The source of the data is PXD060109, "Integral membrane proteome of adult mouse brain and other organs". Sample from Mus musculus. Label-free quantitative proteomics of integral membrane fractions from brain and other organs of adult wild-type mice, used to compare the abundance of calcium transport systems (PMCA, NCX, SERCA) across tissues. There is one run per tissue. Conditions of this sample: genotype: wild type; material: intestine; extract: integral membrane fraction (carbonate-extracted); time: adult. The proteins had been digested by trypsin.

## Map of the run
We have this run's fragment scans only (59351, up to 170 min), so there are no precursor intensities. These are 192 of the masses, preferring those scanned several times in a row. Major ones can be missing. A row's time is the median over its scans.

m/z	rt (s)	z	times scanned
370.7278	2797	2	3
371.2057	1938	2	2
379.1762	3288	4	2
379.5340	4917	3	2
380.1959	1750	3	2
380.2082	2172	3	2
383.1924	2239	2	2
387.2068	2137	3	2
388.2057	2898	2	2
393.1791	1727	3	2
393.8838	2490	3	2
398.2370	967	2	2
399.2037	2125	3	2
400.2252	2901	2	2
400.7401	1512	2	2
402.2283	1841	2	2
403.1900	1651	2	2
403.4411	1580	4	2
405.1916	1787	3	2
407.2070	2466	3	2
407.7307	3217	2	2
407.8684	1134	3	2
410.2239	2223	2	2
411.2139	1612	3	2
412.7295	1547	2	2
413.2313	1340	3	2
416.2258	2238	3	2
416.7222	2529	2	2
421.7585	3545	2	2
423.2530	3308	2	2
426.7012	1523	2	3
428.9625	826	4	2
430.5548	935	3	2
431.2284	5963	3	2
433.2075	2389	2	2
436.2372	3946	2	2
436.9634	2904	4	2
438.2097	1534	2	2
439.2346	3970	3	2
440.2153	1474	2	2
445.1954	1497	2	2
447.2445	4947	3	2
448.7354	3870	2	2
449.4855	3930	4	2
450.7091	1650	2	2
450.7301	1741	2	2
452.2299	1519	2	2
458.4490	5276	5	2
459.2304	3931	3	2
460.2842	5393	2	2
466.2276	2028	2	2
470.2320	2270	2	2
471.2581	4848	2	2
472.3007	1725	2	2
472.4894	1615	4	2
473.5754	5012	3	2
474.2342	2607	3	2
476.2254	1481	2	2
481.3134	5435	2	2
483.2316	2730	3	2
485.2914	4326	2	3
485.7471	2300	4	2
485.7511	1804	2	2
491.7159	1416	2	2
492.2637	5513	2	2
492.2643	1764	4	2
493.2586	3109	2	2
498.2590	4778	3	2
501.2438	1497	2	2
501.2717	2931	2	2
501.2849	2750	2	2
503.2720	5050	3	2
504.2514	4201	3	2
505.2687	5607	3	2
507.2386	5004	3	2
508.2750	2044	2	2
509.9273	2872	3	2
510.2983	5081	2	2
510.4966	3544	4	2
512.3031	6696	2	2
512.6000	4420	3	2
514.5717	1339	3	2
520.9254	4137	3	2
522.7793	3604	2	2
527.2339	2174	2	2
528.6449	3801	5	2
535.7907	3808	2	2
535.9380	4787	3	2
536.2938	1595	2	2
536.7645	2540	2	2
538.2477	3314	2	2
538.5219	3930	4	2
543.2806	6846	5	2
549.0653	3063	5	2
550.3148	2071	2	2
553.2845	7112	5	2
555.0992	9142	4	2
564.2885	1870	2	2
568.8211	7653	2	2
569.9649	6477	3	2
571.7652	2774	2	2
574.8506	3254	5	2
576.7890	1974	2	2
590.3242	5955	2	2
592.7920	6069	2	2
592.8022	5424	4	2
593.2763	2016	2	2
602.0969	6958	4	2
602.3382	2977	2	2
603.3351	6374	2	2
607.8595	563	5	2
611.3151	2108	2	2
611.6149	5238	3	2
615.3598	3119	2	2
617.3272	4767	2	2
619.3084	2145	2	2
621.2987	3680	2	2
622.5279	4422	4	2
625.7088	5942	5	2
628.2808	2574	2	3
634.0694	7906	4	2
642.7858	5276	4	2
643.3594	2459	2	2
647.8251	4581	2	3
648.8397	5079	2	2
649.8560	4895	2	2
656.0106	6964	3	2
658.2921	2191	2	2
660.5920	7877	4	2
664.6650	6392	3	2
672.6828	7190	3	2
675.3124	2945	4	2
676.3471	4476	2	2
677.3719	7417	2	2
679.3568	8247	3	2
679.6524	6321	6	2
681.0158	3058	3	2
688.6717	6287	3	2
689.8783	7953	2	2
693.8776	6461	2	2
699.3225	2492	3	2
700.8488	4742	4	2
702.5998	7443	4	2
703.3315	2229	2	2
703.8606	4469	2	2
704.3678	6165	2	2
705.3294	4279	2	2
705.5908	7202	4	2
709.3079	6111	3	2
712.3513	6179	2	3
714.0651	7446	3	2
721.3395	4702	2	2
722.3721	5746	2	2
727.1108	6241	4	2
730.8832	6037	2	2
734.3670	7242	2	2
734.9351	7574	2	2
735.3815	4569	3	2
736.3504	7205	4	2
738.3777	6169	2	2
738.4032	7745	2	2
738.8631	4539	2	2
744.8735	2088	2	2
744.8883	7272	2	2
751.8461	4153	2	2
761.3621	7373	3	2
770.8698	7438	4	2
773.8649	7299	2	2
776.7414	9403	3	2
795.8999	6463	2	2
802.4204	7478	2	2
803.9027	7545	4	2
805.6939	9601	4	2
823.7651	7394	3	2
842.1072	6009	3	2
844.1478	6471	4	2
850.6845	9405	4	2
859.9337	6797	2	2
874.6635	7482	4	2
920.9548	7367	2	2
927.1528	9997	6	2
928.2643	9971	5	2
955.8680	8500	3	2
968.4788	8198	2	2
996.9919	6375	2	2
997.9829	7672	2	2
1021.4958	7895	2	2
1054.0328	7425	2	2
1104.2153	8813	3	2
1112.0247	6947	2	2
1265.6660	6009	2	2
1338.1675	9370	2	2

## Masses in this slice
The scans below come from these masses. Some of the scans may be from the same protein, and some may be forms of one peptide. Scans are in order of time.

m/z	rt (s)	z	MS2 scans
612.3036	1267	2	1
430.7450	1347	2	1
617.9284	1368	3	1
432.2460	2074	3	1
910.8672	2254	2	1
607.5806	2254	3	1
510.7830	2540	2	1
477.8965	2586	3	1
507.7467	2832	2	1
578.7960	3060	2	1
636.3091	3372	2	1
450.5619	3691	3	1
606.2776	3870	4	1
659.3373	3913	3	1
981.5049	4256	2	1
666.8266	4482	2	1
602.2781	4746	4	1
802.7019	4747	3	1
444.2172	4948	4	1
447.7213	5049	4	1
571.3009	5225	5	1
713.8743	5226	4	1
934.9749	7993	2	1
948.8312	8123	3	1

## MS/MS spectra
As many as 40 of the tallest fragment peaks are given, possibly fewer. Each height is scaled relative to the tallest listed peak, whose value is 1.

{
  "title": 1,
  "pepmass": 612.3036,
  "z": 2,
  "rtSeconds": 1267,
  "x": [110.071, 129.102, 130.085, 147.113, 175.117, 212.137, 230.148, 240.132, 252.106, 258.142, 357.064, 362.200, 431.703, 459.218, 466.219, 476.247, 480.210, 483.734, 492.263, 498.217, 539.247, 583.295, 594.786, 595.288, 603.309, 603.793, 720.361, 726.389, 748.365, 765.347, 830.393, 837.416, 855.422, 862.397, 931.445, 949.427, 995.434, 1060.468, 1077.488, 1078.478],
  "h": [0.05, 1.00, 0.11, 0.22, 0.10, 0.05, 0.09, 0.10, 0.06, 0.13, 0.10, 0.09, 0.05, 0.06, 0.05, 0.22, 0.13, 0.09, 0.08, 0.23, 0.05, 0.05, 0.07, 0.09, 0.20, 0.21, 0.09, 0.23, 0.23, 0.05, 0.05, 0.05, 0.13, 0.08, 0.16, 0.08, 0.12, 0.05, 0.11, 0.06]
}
Assigned peaks: {"y(1)": 147.113, "y(3)": 362.200, "y(4)": 476.247, "y(6)": 726.389, "y(7)": 855.422, "y(8)²⁺": 492.263, "b(4)": 498.217, "b(6)": 748.365, "b(7)": 862.397, "b(7)²⁺": 431.703, "b(8)": 949.427, "b(9)": 1077.488, "b(9)²⁺": 539.247, "y(1)-H2O": 129.102, "y(1)-NH3": 130.085, "y(2)-NH3": 258.142, "y(4)-NH3": 459.218, "y(5)-H2O": 595.288, "y(7)-H2O": 837.416, "b(4)-H2O": 480.210, "b(8)-H2O²⁺": 466.219, "b(9)-NH3": 1060.468, "a(6)": 720.361, "precursor-NH3²⁺": 603.793, "int HN": 252.106, "immonium H": 110.071}
Peptide: (pyro)-QEKELHNSQK - 0.99
From: Sarcolemmal membrane-associated protein (Slmap, Q3URD3)

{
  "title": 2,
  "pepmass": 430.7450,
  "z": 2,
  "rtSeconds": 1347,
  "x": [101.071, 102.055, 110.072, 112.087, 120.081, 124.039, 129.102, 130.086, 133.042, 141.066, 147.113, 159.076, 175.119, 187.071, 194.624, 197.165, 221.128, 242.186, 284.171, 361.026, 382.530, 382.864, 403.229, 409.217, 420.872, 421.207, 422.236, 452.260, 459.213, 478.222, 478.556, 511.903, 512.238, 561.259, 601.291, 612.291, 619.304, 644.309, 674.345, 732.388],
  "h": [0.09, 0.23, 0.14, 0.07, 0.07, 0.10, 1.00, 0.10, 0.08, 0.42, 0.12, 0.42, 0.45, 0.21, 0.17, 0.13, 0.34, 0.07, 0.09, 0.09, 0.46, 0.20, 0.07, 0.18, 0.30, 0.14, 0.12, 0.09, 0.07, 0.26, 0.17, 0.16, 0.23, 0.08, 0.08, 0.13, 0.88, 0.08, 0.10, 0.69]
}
Assigned peaks: {"y(1)": 175.119, "y(3)": 403.229, "y(5)": 619.304, "y(6)": 732.388, "b(2)": 242.186, "y(5)-H2O": 601.291, "precursor-NH3²⁺": 422.236, "immonium E": 102.055, "immonium R-NH3": 112.087}
Peptide: KLSEVER - 0.90
From: Sarcolemmal membrane-associated protein (Slmap, Q3URD3)

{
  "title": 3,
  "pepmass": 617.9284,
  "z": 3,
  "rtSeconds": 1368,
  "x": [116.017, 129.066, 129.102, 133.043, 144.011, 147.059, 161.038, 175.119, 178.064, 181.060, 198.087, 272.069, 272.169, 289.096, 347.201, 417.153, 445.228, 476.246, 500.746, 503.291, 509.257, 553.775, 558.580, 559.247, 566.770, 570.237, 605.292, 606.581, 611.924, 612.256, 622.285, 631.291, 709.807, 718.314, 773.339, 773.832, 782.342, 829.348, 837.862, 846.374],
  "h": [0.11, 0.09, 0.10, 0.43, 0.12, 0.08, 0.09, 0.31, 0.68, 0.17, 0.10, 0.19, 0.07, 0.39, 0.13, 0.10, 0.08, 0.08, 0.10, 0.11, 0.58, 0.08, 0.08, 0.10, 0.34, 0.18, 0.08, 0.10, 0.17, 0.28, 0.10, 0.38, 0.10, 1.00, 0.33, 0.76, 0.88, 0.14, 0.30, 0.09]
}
Assigned peaks: {"y(1)": 175.119, "y(3)": 347.201, "y(4)": 476.246, "y(5)": 605.292, "y(7)²⁺": 445.228, "y(8)²⁺": 509.257, "y(9)²⁺": 566.770, "y(10)²⁺": 631.291, "y(11)²⁺": 718.314, "y(12)²⁺": 782.342, "y(13)²⁺": 846.374, "b(2)": 289.096, "b(3)": 417.153, "y(8)-NH3²⁺": 500.746, "y(10)-H2O²⁺": 622.285, "y(11)-NH3²⁺": 709.807, "y(12)-H2O²⁺": 773.339, "y(12)-NH3²⁺": 773.832, "y(13)-NH3²⁺": 837.862, "b(2)-NH3": 272.069, "a(1)": 133.043, "precursor-H2O³⁺": 611.924, "precursor-NH3³⁺": 612.256}
Peptide: C(cam)QQC(pam)EDQQREEATR - 0.90
From: Sarcolemmal membrane-associated protein (Slmap, Q3URD3)

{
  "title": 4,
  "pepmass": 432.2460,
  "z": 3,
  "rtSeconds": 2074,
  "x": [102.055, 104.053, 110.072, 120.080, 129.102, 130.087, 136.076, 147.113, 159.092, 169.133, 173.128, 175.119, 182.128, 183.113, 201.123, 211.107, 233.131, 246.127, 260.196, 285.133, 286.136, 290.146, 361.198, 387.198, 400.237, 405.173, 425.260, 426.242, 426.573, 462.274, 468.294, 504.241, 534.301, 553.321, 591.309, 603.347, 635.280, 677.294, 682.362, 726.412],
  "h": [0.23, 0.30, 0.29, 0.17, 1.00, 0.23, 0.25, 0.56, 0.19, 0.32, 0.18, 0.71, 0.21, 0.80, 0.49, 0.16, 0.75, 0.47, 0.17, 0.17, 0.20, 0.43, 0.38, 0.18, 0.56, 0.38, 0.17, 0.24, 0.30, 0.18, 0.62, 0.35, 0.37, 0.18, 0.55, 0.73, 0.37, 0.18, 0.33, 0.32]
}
Assigned peaks: {"y(1)": 175.119, "y(3)": 425.260, "y(4)": 553.321, "y(5)": 682.362, "y(7)²⁺": 462.274, "y(9)²⁺": 534.301, "b(2)-NH3": 211.107, "precursor-H2O³⁺": 426.242, "precursor-NH3³⁺": 426.573, "immonium E": 102.055, "immonium H": 110.072}
Peptide: QVGSLKEQHLR - 0.99
From: Sarcolemmal membrane-associated protein (Slmap, Q3URD3)

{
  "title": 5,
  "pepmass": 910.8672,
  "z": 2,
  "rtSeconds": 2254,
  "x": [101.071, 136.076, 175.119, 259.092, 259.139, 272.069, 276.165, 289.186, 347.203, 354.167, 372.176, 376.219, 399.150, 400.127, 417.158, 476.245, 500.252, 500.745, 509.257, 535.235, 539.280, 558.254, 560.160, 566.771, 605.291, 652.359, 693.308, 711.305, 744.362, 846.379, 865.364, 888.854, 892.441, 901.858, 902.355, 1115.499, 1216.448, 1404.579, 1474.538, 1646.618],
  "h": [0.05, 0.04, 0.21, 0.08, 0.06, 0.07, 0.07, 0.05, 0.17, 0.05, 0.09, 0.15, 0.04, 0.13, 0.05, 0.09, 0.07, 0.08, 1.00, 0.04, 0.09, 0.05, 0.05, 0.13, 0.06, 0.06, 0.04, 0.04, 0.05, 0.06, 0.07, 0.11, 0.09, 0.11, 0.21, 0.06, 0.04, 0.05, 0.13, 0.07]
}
Assigned peaks: no ion series assigned
Peptide: none found

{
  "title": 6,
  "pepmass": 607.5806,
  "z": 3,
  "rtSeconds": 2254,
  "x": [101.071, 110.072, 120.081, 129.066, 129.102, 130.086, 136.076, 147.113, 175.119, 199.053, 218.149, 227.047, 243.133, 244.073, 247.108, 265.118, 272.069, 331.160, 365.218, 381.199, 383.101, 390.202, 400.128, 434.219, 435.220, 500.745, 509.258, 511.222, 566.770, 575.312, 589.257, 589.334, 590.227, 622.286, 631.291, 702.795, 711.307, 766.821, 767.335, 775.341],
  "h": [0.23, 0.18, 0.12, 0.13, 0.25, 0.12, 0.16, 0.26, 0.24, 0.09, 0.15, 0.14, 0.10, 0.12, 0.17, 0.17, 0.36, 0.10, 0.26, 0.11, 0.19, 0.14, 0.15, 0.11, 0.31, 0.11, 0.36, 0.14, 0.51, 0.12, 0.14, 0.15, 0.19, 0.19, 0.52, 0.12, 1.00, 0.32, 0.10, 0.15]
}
Against scan 3, the neutral mass is about 31.04 Da lighter. Shared peaks include that scan's y(1), y(8)²⁺, y(9)²⁺ and y(10)²⁺.
Assigned peaks: {"y(1)": 175.119, "y(6)²⁺": 381.199, "y(8)²⁺": 509.258, "y(9)²⁺": 566.770, "y(10)²⁺": 631.291, "y(11)²⁺": 711.307, "y(12)²⁺": 775.341, "b(2)": 272.069, "b(3)": 400.128, "y(8)-NH3²⁺": 500.745, "y(10)-H2O²⁺": 622.286, "y(11)-NH3²⁺": 702.795, "y(12)-NH3²⁺": 766.821, "b(3)-NH3": 383.101, "a(2)": 244.073, "immonium Q": 101.071}
Peptide: C(cam)Q(-nh3)QC(cam)EDQQREEATR - 0.55; or C(cam)QQ(-nh3)C(cam)EDQQREEATR - 0.15; or anything else - 0.30
The peaks do not settle the modification site.
From: Sarcolemmal membrane-associated protein (Slmap, Q3URD3), if the peptide is right

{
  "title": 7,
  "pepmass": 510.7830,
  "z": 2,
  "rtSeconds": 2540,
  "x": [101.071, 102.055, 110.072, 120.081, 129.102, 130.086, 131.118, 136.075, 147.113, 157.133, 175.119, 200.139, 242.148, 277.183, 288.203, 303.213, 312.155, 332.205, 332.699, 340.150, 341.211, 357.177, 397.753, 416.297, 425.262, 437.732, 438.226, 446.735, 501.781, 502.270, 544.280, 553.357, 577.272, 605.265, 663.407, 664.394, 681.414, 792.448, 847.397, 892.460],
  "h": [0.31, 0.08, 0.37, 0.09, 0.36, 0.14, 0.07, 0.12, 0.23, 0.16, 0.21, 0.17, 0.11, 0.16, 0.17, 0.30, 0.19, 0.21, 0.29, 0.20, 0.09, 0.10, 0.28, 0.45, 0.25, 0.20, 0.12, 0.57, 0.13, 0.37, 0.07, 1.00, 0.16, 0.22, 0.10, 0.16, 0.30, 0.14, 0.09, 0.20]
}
Assigned peaks: {"y(1)": 147.113, "y(2)": 303.213, "y(3)": 416.297, "y(4)": 553.357, "y(4)²⁺": 277.183, "y(5)": 681.414, "y(5)²⁺": 341.211, "y(6)²⁺": 397.753, "b(3)": 340.150, "b(5)": 605.265, "b(7)²⁺": 437.732, "y(1)-H2O": 129.102, "y(1)-NH3": 130.086, "y(5)-NH3": 664.394, "y(5)-NH3²⁺": 332.699, "a(3)": 312.155, "a(5)": 577.272, "precursor-H2O²⁺": 501.781, "precursor-NH3²⁺": 502.270, "int IQ": 242.148, "int DIQ": 357.177, "immonium Q": 101.071, "immonium H": 110.072}
Peptide: (pyro)-QDIQHLRK - 0.99
From: Sarcolemmal membrane-associated protein (Slmap, Q3URD3)

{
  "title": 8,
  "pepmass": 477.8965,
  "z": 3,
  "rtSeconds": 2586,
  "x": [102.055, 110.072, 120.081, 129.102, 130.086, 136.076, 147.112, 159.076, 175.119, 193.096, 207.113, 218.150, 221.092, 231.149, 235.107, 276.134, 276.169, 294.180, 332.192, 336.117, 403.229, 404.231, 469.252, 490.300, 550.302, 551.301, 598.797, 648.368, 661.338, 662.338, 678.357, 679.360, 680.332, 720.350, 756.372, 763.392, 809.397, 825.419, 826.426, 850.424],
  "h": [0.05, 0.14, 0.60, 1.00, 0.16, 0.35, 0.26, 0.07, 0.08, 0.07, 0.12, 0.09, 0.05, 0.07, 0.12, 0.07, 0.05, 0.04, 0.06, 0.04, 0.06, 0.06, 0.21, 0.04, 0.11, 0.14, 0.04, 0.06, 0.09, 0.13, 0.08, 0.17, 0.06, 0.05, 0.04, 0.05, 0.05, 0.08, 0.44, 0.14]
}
Assigned peaks: {"y(1)": 147.112, "y(4)": 490.300, "y(6)": 648.368, "y(7)": 763.392, "y(8)": 850.424, "y(1)-H2O": 129.102, "y(1)-NH3": 130.086, "a(2)": 235.107, "int DGY": 336.117, "immonium F": 120.081, "immonium Y": 136.076}
Peptide: FDGYVSDSATNKK - 0.90
From: Long-chain fatty acid transport protein 1 (Slc27a1, Q60714)
Another precursor seems to contribute: KFQFANAK, charge 2, m/z 477.26; its peaks: y(2) 218.150, b(2) 276.169, y(3) 332.192, y(4) 403.229, b(3) 404.231, y(6) 678.357, y(7) 825.419

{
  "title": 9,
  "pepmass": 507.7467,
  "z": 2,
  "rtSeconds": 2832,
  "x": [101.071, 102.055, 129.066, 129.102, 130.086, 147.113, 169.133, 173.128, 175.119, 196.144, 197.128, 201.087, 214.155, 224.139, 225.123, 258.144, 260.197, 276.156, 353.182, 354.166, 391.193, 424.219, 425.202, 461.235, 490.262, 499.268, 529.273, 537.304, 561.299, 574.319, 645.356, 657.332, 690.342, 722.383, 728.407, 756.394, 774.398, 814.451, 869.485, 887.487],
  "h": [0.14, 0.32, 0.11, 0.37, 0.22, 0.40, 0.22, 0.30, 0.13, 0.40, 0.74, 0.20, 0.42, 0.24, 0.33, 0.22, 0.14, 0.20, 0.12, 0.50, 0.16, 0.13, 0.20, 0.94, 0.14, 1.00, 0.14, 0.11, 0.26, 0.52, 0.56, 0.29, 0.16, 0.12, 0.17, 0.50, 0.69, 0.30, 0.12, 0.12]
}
Assigned peaks: {"y(1)": 175.119, "y(3)": 391.193, "y(4)": 490.262, "y(5)": 561.299, "y(6)": 690.342, "immonium Q": 101.071, "immonium E": 102.055}
Peptide: (pyro)-QAAAEAVSER - 0.90
From: Sarcolemmal membrane-associated protein (Slmap, Q3URD3)
Another precursor seems to contribute: QLEALGQEK, charge 2, m/z 508.27; its peaks: y(1) 147.113, y(2) 276.156, y(4) 461.235, y(5) 574.319, y(6) 645.356, y(7) 774.398, y(8) 887.487

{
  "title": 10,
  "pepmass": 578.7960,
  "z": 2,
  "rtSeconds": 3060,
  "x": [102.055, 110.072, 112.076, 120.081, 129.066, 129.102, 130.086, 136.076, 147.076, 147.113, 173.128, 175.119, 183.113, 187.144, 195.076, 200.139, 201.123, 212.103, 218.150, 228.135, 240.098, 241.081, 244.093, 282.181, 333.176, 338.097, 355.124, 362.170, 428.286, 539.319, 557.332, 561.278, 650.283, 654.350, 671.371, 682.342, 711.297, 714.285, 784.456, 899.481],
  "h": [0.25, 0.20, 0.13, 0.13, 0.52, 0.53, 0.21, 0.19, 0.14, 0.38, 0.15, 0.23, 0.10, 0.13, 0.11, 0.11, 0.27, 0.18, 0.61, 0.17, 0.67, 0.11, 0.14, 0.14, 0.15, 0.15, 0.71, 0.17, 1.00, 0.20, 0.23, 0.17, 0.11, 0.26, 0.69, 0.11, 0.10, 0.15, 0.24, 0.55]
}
Assigned peaks: {"y(1)": 147.113, "y(2)": 218.150, "y(4)": 428.286, "y(5)": 557.332, "y(6)": 671.371, "y(7)": 784.456, "y(8)": 899.481, "y(1)-H2O": 129.102, "y(1)-NH3": 130.086, "y(2)-H2O": 200.139, "y(2)-NH3": 201.123, "y(5)-H2O": 539.319, "y(6)-NH3": 654.350, "b(2)-H2O": 240.098, "b(2)-NH3": 241.081, "b(3)-H2O": 355.124, "b(6)-H2O": 711.297, "a(1)": 102.055, "int LN": 228.135, "int QD": 244.093, "int PLA": 282.181}
Peptide: EQDLNEPLAK - 0.99
From: Sarcolemmal membrane-associated protein (Slmap, Q3URD3)

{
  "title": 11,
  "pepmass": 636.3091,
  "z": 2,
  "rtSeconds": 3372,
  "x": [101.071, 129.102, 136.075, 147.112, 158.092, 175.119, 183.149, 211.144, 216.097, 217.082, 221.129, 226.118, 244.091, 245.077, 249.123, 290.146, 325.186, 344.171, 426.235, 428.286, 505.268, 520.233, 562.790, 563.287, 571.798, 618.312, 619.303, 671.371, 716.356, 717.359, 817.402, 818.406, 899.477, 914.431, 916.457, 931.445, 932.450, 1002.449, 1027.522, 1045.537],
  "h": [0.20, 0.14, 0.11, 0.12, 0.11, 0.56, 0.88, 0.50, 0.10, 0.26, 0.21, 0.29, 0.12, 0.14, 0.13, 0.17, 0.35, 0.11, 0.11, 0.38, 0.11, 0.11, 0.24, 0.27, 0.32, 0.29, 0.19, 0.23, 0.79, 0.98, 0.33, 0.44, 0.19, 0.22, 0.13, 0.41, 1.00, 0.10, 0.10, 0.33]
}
Compared with scan 10, the neutral mass is about 115.03 Da heavier. Recurring here: that scan's y(1), y(4), y(6) and y(8).
Assigned peaks: {"y(1)": 147.112, "y(4)": 428.286, "y(6)": 671.371, "y(8)": 899.477, "y(9)": 1027.522, "b(2)": 245.077, "y(1)-H2O": 129.102, "y(9)-H2O²⁺": 505.268, "a(2)": 217.082, "immonium Q": 101.071}
Peptide: DEQDLNEPLAK - 0.90
From: Sarcolemmal membrane-associated protein (Slmap, Q3URD3)
Another precursor seems to contribute: GAPLNTPVTEDR, charge 2, m/z 635.33; its peaks: y(1) 175.119, b(3) 226.118, y(2) 290.146, y(4) 520.233, y(5) 619.303, y(6) 716.356, y(7) 817.402, y(8) 931.445

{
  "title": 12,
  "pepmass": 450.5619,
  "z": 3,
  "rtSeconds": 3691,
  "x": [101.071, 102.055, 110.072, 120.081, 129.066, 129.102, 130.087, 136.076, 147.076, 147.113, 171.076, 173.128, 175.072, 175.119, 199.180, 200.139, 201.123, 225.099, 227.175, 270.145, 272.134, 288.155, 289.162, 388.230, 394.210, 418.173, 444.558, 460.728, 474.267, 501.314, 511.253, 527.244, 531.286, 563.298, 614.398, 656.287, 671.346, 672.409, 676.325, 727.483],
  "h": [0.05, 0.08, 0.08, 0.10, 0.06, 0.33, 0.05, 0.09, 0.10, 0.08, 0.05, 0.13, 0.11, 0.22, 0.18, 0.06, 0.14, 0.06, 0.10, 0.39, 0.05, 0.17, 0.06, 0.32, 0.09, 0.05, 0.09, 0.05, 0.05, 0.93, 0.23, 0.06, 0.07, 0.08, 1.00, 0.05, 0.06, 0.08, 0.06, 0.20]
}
Assigned peaks: {"y(1)": 147.113, "y(4)": 563.298, "y(7)²⁺": 460.728, "y(8)²⁺": 511.253, "y(1)-H2O": 129.102, "y(1)-NH3": 130.087, "y(3)-NH3": 418.173, "y(6)-H2O²⁺": 394.210, "b(5)-H2O": 527.244, "b(6)-H2O": 656.287, "a(1)": 101.071, "precursor-H2O³⁺": 444.558, "immonium E": 102.055}
Peptide: QSITDELKQC(cam)K - 0.90
From: Sarcolemmal membrane-associated protein (Slmap, Q3URD3)

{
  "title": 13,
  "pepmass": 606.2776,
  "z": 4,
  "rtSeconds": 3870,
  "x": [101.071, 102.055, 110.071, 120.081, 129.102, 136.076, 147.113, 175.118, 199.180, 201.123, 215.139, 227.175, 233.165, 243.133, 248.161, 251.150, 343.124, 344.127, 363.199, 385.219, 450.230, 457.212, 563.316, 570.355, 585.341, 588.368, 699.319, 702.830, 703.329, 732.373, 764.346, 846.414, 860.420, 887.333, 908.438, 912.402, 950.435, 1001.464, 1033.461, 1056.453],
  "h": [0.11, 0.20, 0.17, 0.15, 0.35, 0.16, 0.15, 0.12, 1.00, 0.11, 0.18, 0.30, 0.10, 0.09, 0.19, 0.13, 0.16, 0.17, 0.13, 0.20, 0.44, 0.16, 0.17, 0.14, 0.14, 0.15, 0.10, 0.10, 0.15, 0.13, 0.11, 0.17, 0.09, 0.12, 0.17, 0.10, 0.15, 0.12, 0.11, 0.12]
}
Assigned peaks: {"y(1)": 175.118, "y(3)": 363.199, "y(4)": 450.230, "y(5)": 563.316, "y(8)": 908.438, "b(2)": 251.150, "b(7)": 887.333, "y(12)-H2O²⁺": 702.830, "y(12)-NH3²⁺": 703.329, "immonium Q": 101.071, "immonium E": 102.055, "immonium H": 110.071}
Peptide: LHM(ox)DMENLQEEKDTEISSTR - 0.45; or LHMDM(ox)ENLQEEKDTEISSTR - 0.45
The peaks do not settle the modification site.
From: Sarcolemmal membrane-associated protein (Slmap, Q3URD3)

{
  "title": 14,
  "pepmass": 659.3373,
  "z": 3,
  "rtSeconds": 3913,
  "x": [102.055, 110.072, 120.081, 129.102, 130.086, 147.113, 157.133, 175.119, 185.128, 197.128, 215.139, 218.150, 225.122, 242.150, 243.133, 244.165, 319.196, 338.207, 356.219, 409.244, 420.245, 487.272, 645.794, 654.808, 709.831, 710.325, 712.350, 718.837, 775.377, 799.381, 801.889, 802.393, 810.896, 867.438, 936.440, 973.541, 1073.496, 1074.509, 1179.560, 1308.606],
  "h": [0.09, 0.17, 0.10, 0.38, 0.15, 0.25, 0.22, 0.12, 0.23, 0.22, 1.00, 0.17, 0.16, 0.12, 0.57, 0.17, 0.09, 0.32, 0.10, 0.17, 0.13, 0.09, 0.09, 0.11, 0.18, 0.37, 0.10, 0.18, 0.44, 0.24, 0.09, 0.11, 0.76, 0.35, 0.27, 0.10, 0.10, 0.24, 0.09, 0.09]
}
Assigned peaks: {"y(1)": 147.113, "y(2)": 218.150, "y(3)": 319.196, "y(4)": 420.245, "y(6)": 712.350, "y(7)": 799.381, "y(8)": 936.440, "y(10)": 1179.560, "y(11)": 1308.606, "y(11)²⁺": 654.808, "y(12)²⁺": 718.837, "y(13)²⁺": 775.377, "y(14)²⁺": 810.896, "y(15)²⁺": 867.438, "b(2)": 243.133, "b(3)": 356.219, "y(1)-H2O": 129.102, "y(1)-NH3": 130.086, "y(11)-H2O²⁺": 645.794, "y(12)-H2O²⁺": 709.831, "y(12)-NH3²⁺": 710.325, "y(14)-H2O²⁺": 801.889, "b(2)-H2O": 225.122, "b(3)-H2O": 338.207, "b(4)-H2O": 409.244, "a(1)": 102.055, "a(2)": 215.139, "int IA-CO": 157.133, "int IA": 185.128, "int LQ": 242.150, "immonium H": 110.072, "y(14)-H2O²⁺ 13C": 802.393}
Peptide: ELIALQEDKHSYETTAK - 0.99
From: Sarcolemmal membrane-associated protein (Slmap, Q3URD3)

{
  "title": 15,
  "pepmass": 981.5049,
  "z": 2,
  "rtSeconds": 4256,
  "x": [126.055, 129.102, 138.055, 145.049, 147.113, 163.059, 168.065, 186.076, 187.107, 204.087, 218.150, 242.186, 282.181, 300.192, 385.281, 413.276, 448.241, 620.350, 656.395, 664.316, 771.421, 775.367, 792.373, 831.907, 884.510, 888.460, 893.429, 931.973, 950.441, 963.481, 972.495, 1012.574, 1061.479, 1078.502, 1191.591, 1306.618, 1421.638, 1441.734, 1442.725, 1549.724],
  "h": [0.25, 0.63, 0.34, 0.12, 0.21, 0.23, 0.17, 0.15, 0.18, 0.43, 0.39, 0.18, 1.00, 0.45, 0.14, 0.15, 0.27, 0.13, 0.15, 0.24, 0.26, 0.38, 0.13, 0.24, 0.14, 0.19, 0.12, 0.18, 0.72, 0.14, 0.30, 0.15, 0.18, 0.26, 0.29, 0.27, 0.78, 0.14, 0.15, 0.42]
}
Assigned peaks: {"y(1)": 147.113, "y(2)": 218.150, "y(4)": 448.241, "y(6)": 664.316, "y(7)": 792.373, "y(8)": 893.429, "y(9)": 950.441, "y(10)": 1078.502, "y(11)": 1191.591, "y(12)": 1306.618, "y(13)": 1421.638, "y(14)": 1549.724, "y(14)²⁺": 775.367, "y(15)²⁺": 831.907, "y(16)²⁺": 888.460, "y(17)²⁺": 931.973, "b(2)": 187.107, "b(3)": 300.192, "b(4)": 413.276, "b(6)": 656.395, "b(7)": 771.421, "b(8)": 884.510, "b(9)": 1012.574, "y(1)-H2O": 129.102, "y(10)-NH3": 1061.479, "b(3)-H2O": 282.181, "a(4)": 385.281, "precursor-H2O²⁺": 972.495, "int LK": 242.186}
Peptide: VSLLKDDLQGTQSETEAK - 0.99
From: Sarcolemmal membrane-associated protein (Slmap, Q3URD3)

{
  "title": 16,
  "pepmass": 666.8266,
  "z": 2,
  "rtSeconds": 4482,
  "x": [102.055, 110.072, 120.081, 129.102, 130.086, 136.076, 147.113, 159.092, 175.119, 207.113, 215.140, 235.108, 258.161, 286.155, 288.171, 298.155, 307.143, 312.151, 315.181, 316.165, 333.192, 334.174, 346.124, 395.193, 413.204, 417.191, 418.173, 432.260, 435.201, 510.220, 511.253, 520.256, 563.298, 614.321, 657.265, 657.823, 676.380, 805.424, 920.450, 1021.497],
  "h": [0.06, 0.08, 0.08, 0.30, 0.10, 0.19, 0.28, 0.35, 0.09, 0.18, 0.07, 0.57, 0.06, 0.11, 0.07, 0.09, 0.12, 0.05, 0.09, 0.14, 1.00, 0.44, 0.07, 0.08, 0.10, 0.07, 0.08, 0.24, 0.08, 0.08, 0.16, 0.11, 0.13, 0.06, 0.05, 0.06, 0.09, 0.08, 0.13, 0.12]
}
Against scan 12, the neutral mass is about 17.03 Da lighter. Shared peaks include scan 12's y(1), y(4) and y(8)²⁺.
Assigned peaks: {"y(1)": 147.113, "y(2)": 307.143, "y(3)": 435.201, "y(4)": 563.298, "y(5)": 676.380, "y(6)": 805.424, "y(7)": 920.450, "y(8)": 1021.497, "y(8)²⁺": 511.253, "b(4)": 413.204, "y(1)-H2O": 129.102, "y(1)-NH3": 130.086, "y(3)-H2O": 417.191, "y(3)-NH3": 418.173, "b(4)-H2O": 395.193, "b(5)-H2O": 510.220, "precursor-H2O²⁺": 657.823, "int TDE": 346.124, "immonium E": 102.055}
Peptide: (pyro)-QSITDELKQC(cam)K - 0.99
From: Sarcolemmal membrane-associated protein (Slmap, Q3URD3)

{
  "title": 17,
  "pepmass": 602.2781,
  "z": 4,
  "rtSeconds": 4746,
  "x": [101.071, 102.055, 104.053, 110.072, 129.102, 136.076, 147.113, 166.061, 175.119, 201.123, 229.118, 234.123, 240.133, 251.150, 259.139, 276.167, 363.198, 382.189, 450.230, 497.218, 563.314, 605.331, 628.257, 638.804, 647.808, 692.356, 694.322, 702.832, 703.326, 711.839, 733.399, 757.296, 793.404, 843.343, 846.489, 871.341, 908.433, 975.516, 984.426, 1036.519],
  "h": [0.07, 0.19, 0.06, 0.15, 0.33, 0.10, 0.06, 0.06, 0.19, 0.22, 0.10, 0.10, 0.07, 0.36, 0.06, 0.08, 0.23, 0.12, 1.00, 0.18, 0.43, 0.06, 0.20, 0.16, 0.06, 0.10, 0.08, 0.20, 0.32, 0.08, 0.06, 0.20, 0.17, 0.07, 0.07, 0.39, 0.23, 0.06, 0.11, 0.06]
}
Assigned peaks: {"y(1)": 175.119, "y(2)": 276.167, "y(3)": 363.198, "y(4)": 450.230, "y(5)": 563.314, "y(6)": 692.356, "y(7)": 793.404, "y(8)": 908.433, "y(9)": 1036.519, "y(11)²⁺": 647.808, "y(12)²⁺": 711.839, "b(2)": 251.150, "b(3)": 382.189, "b(4)": 497.218, "b(5)": 628.257, "b(6)": 757.296, "b(7)": 871.341, "b(8)": 984.426, "y(2)-NH3": 259.139, "y(11)-H2O²⁺": 638.804, "y(12)-H2O²⁺": 702.832, "y(12)-NH3²⁺": 703.326, "a(7)": 843.343, "int IS": 201.123, "immonium Q": 101.071, "immonium E": 102.055, "immonium M": 104.053, "immonium H": 110.072}
Peptide: LHMDMENLQEEKDTEISSTR - 0.99
From: Sarcolemmal membrane-associated protein (Slmap, Q3URD3)

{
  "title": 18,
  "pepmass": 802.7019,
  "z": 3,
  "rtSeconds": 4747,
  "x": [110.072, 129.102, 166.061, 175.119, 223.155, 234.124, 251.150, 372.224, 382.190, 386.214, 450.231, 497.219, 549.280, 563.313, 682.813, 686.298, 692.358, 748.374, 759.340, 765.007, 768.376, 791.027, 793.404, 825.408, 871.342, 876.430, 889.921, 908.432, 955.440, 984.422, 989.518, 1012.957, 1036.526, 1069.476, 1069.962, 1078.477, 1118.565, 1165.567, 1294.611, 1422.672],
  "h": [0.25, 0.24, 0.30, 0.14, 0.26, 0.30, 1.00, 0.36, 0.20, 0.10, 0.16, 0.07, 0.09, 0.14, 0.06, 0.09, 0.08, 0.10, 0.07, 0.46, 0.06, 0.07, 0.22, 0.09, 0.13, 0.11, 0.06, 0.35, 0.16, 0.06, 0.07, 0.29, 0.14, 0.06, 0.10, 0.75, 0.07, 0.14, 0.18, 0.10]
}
The same neutral mass as scan 17, in a different charge state and at about the same time. Recurring here: that scan's b(8), y(1), y(4), y(5), y(6), y(7), y(8) and y(9).
Assigned peaks: {"y(1)": 175.119, "y(4)": 450.231, "y(5)": 563.313, "y(6)": 692.358, "y(7)": 793.404, "y(8)": 908.432, "y(9)": 1036.526, "y(10)": 1165.567, "y(11)": 1294.611, "y(12)": 1422.672, "y(13)²⁺": 768.376, "y(14)²⁺": 825.408, "y(15)²⁺": 889.921, "y(16)²⁺": 955.440, "y(17)²⁺": 1012.957, "y(18)²⁺": 1078.477, "y(19)³⁺": 765.007, "b(2)": 251.150, "b(3)": 382.190, "b(4)": 497.219, "b(7)": 871.342, "b(8)": 984.422, "y(18)-H2O²⁺": 1069.476, "y(18)-NH3²⁺": 1069.962, "a(2)": 223.155, "immonium H": 110.072}
Peptide: LHMDMENLQEEKDTEISSTR - 0.99
From: Sarcolemmal membrane-associated protein (Slmap, Q3URD3)

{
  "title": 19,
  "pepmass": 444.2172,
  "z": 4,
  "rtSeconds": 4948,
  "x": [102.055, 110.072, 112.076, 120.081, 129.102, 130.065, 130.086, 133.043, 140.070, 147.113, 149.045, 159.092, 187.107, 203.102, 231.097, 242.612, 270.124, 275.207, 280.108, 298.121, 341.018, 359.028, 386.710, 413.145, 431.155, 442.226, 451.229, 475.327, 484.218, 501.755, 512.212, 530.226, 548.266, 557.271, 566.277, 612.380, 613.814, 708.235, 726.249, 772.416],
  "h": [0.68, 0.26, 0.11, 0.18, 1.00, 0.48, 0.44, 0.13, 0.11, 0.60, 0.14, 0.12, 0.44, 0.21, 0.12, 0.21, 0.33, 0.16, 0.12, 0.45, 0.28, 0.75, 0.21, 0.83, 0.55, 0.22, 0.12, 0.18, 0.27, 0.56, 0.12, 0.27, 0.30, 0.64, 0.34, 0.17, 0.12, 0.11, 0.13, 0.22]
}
Assigned peaks: {"y(1)": 147.113, "y(2)": 275.207, "y(4)": 475.327, "y(5)": 612.380, "y(6)": 772.416, "y(6)²⁺": 386.710, "y(7)²⁺": 451.229, "y(8)²⁺": 501.755, "y(9)²⁺": 566.277, "b(3)": 431.155, "b(4)": 530.226, "y(1)-H2O": 129.102, "y(1)-NH3": 130.086, "y(7)-H2O²⁺": 442.226, "y(9)-H2O²⁺": 557.271, "y(10)-H2O²⁺": 613.814, "b(2)-H2O": 298.121, "b(3)-H2O": 413.145, "b(4)-H2O": 512.212, "a(1)": 102.055, "int ET-CO": 203.102, "int ET": 231.097, "immonium H": 110.072, "immonium C(cam)": 133.043, "immonium W": 159.092}
Peptide: EWDVLETEC(cam)HSLKK - 0.99
From: Sarcolemmal membrane-associated protein (Slmap, Q3URD3)

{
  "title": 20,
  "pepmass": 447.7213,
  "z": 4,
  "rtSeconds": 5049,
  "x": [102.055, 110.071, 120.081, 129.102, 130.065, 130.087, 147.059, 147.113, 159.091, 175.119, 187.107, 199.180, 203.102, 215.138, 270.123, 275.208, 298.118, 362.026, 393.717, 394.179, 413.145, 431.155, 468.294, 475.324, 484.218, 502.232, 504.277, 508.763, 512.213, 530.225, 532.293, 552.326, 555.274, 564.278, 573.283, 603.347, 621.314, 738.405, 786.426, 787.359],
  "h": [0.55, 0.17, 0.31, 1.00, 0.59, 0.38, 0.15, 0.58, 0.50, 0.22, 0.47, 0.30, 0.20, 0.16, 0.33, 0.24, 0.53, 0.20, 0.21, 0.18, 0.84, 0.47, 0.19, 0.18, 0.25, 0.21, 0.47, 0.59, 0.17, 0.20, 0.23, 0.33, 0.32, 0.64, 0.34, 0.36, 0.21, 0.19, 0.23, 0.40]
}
Compared with scan 19, the neutral mass is about 14.02 Da heavier. Shared peaks include scan 19's b(3), b(4), y(1), y(2) and y(4). Moved by the same mass, divided by the ion's charge: scan 19's y(6) to 786.426, y(6)²⁺ to 393.717, y(8)²⁺ to 508.763, y(9)²⁺ to 573.283.
Assigned peaks: {"y(1)": 147.113, "y(2)": 275.208, "y(4)": 475.324, "y(6)": 786.426, "y(6)²⁺": 393.717, "y(8)²⁺": 508.763, "y(9)²⁺": 573.283, "b(3)": 431.155, "b(4)": 530.225, "y(1)-H2O": 129.102, "y(1)-NH3": 130.087, "y(9)-H2O²⁺": 564.278, "y(10)-NH3²⁺": 621.314, "b(2)-H2O": 298.118, "b(3)-H2O": 413.145, "b(4)-H2O": 512.213, "a(1)": 102.055, "a(4)": 502.232, "immonium H": 110.071, "immonium W": 159.091}
Peptide: EWDVLETEC(pam)HSLKK - 0.75; or anything else - 0.25
From: Sarcolemmal membrane-associated protein (Slmap, Q3URD3), if the peptide is right

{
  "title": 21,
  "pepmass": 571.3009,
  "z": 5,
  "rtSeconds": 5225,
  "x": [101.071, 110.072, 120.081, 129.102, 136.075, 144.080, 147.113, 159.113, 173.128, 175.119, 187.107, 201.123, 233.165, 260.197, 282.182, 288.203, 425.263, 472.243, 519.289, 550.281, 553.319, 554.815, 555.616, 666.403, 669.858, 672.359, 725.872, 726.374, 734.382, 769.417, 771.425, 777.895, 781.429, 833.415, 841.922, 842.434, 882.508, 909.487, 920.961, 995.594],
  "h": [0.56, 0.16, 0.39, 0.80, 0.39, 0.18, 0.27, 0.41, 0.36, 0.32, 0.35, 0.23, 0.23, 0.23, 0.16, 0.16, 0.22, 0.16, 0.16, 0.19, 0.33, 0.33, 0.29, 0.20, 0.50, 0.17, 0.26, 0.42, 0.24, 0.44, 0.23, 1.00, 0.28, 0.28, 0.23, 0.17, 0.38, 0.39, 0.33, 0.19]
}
Assigned peaks: {"y(1)": 175.119, "y(2)": 288.203, "y(3)": 425.263, "y(4)": 553.319, "y(5)": 666.403, "y(6)": 781.429, "y(7)": 909.487, "y(8)²⁺": 519.289, "y(9)²⁺": 554.815, "y(11)²⁺": 669.858, "y(12)²⁺": 734.382, "y(13)²⁺": 777.895, "y(14)²⁺": 841.922, "y(16)²⁺": 920.961, "b(2)": 187.107, "b(7)": 771.425, "y(12)-NH3²⁺": 725.872, "y(14)-NH3²⁺": 833.415, "b(3)-H2O": 282.182, "a(2)": 159.113, "int SL-CO": 173.128, "int SL": 201.123, "immonium Q": 101.071, "immonium H": 110.072, "y(12)-NH3²⁺ 13C": 726.374}
Peptide: VSLLKDDLQGTQSETEAKQDIQHLR - 0.99
From: Sarcolemmal membrane-associated protein (Slmap, Q3URD3)

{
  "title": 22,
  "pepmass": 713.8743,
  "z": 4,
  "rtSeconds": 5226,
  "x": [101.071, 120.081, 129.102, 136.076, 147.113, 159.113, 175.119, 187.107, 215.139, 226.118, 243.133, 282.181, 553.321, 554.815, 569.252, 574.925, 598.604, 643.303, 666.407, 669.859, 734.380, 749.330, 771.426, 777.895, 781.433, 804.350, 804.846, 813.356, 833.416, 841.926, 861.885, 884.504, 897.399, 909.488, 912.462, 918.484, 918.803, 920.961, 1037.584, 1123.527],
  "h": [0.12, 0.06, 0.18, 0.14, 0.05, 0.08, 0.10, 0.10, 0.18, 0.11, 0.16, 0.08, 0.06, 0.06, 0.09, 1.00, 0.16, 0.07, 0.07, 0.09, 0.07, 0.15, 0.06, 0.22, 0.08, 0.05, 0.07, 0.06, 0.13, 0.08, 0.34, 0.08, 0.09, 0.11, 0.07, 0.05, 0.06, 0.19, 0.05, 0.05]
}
The same neutral mass as scan 21, at another charge and at about the same time. The peaks in common include scan 21's y(6), y(7), y(9)²⁺, y(11)²⁺, y(12)²⁺, y(13)²⁺, y(14)²⁺ and y(16)²⁺.
Assigned peaks: {"y(1)": 175.119, "y(4)": 553.321, "y(5)": 666.407, "y(6)": 781.433, "y(7)": 909.488, "y(8)": 1037.584, "y(9)²⁺": 554.815, "y(11)²⁺": 669.859, "y(12)²⁺": 734.380, "y(13)²⁺": 777.895, "y(14)²⁺": 841.926, "y(16)²⁺": 920.961, "b(2)": 187.107, "b(7)": 771.426, "b(8)": 884.504, "y(14)-NH3²⁺": 833.416, "b(3)-H2O": 282.181, "a(2)": 159.113, "immonium Q": 101.071}
Peptide: VSLLKDDLQGTQSETEAKQDIQHLR - 0.99
From: Sarcolemmal membrane-associated protein (Slmap, Q3URD3)

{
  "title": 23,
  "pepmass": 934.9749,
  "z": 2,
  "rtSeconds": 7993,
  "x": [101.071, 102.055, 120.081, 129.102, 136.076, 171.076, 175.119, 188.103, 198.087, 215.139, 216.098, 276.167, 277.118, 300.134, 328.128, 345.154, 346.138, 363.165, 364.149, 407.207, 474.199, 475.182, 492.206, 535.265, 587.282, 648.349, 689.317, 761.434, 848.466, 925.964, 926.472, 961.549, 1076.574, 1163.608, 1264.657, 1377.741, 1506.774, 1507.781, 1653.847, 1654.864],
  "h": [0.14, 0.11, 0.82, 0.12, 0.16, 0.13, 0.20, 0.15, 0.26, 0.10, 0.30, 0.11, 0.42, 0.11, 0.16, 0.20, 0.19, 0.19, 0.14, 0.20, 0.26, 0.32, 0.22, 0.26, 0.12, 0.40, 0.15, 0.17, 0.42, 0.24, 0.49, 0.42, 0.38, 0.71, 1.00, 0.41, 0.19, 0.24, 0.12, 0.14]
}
Assigned peaks: {"y(1)": 175.119, "y(2)": 276.167, "y(3)": 407.207, "y(4)": 535.265, "y(5)": 648.349, "y(6)": 761.434, "y(7)": 848.466, "y(8)": 961.549, "y(9)": 1076.574, "y(10)": 1163.608, "y(11)": 1264.657, "y(12)": 1377.741, "y(13)": 1506.774, "y(14)": 1653.847, "b(2)": 216.098, "b(3)": 363.165, "b(4)": 492.206, "b(2)-H2O": 198.087, "b(3)-H2O": 345.154, "b(3)-NH3": 346.138, "b(4)-H2O": 474.199, "b(4)-NH3": 475.182, "b(5)-H2O": 587.282, "b(6)-NH3": 689.317, "a(1)": 101.071, "a(2)": 188.103, "precursor-H2O²⁺": 925.964, "int LT": 215.139, "int FE": 277.118, "int SFE": 364.149, "immonium E": 102.055, "immonium F": 120.081, "precursor-H2O²⁺ 13C": 926.472, "y(13) 13C": 1507.781, "y(14) 13C": 1654.864}
Peptide: QSFELTSDLSILQMTR - 0.99
From: Sarcolemmal membrane-associated protein (Slmap, Q3URD3)

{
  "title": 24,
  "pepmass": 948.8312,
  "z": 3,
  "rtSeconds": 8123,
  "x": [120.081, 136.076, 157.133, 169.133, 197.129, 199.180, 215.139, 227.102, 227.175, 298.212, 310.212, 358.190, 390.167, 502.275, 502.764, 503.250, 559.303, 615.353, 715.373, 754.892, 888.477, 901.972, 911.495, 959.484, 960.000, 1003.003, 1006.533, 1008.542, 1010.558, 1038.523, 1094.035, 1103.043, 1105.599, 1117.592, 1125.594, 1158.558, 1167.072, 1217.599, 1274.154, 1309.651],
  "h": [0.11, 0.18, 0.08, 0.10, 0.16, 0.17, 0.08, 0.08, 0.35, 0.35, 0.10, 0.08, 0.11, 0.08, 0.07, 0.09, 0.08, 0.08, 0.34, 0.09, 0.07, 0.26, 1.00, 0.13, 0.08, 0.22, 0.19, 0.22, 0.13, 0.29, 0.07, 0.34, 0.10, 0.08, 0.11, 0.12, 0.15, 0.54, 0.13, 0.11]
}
Assigned peaks: {"y(7)": 888.477, "y(10)²⁺": 615.353, "y(15)²⁺": 901.972, "y(16)²⁺": 959.484, "y(17)²⁺": 1003.003, "y(18)²⁺": 1038.523, "y(19)²⁺": 1103.043, "y(20)²⁺": 1167.072, "y(21)²⁺": 1217.599, "y(22)²⁺": 1274.154, "y(23)²⁺": 1309.651, "b(2)": 227.175, "b(3)": 298.212, "y(19)-H2O²⁺": 1094.035, "y(20)-NH3²⁺": 1158.558, "b(11)-H2O": 1125.594, "a(2)": 199.180, "int IT-H2O": 197.129, "int IT": 215.139}
Peptide: LLAITQEASDTSWQALIDEDRLLSR - 0.90
From: Sarcolemmal membrane-associated protein (Slmap, Q3URD3)

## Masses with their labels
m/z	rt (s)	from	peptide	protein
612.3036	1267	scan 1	(pyro)-QEKELHNSQK	Slmap
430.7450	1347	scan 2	KLSEVER	Slmap
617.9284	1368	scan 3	C(cam)QQC(pam)EDQQREEATR	Slmap
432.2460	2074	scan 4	QVGSLKEQHLR	Slmap
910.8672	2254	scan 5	unassigned	-
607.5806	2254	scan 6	C(cam)Q(-nh3)QC(cam)EDQQREEATR (uncertain)	Slmap, if the peptide is right
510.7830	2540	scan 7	(pyro)-QDIQHLRK	Slmap
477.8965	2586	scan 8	FDGYVSDSATNKK	Slc27a1
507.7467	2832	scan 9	(pyro)-QAAAEAVSER	Slmap
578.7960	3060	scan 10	EQDLNEPLAK	Slmap
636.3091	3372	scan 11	DEQDLNEPLAK	Slmap
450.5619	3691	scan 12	QSITDELKQC(cam)K	Slmap
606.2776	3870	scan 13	LHM(ox)DMENLQEEKDTEISSTR (site uncertain)	Slmap
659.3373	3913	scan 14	ELIALQEDKHSYETTAK	Slmap
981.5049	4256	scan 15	VSLLKDDLQGTQSETEAK	Slmap
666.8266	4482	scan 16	(pyro)-QSITDELKQC(cam)K	Slmap
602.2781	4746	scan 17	LHMDMENLQEEKDTEISSTR	Slmap
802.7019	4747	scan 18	LHMDMENLQEEKDTEISSTR	Slmap
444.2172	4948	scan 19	EWDVLETEC(cam)HSLKK	Slmap
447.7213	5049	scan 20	EWDVLETEC(pam)HSLKK (uncertain)	Slmap, if the peptide is right
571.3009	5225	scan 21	VSLLKDDLQGTQSETEAKQDIQHLR	Slmap
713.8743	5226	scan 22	VSLLKDDLQGTQSETEAKQDIQHLR	Slmap
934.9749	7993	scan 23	QSFELTSDLSILQMTR	Slmap
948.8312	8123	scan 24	LLAITQEASDTSWQALIDEDRLLSR	Slmap

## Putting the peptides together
- Scans 1, 2, 3, 4, 7, 9, 10, 11, 12, 13, 14, 15, 16, 17, 18, 19, 21, 22, 23 and 24: 16 peptides of Sarcolemmal membrane-associated protein (Slmap, Q3URD3). These scans cover residues 192-216, 239-255, 271-277, 485-521, 572-591, 606-615, 658-671, 682-695, 707-732, 738-748 and 793-803 of its 845 residues. Scans 6 and 20 may belong here too.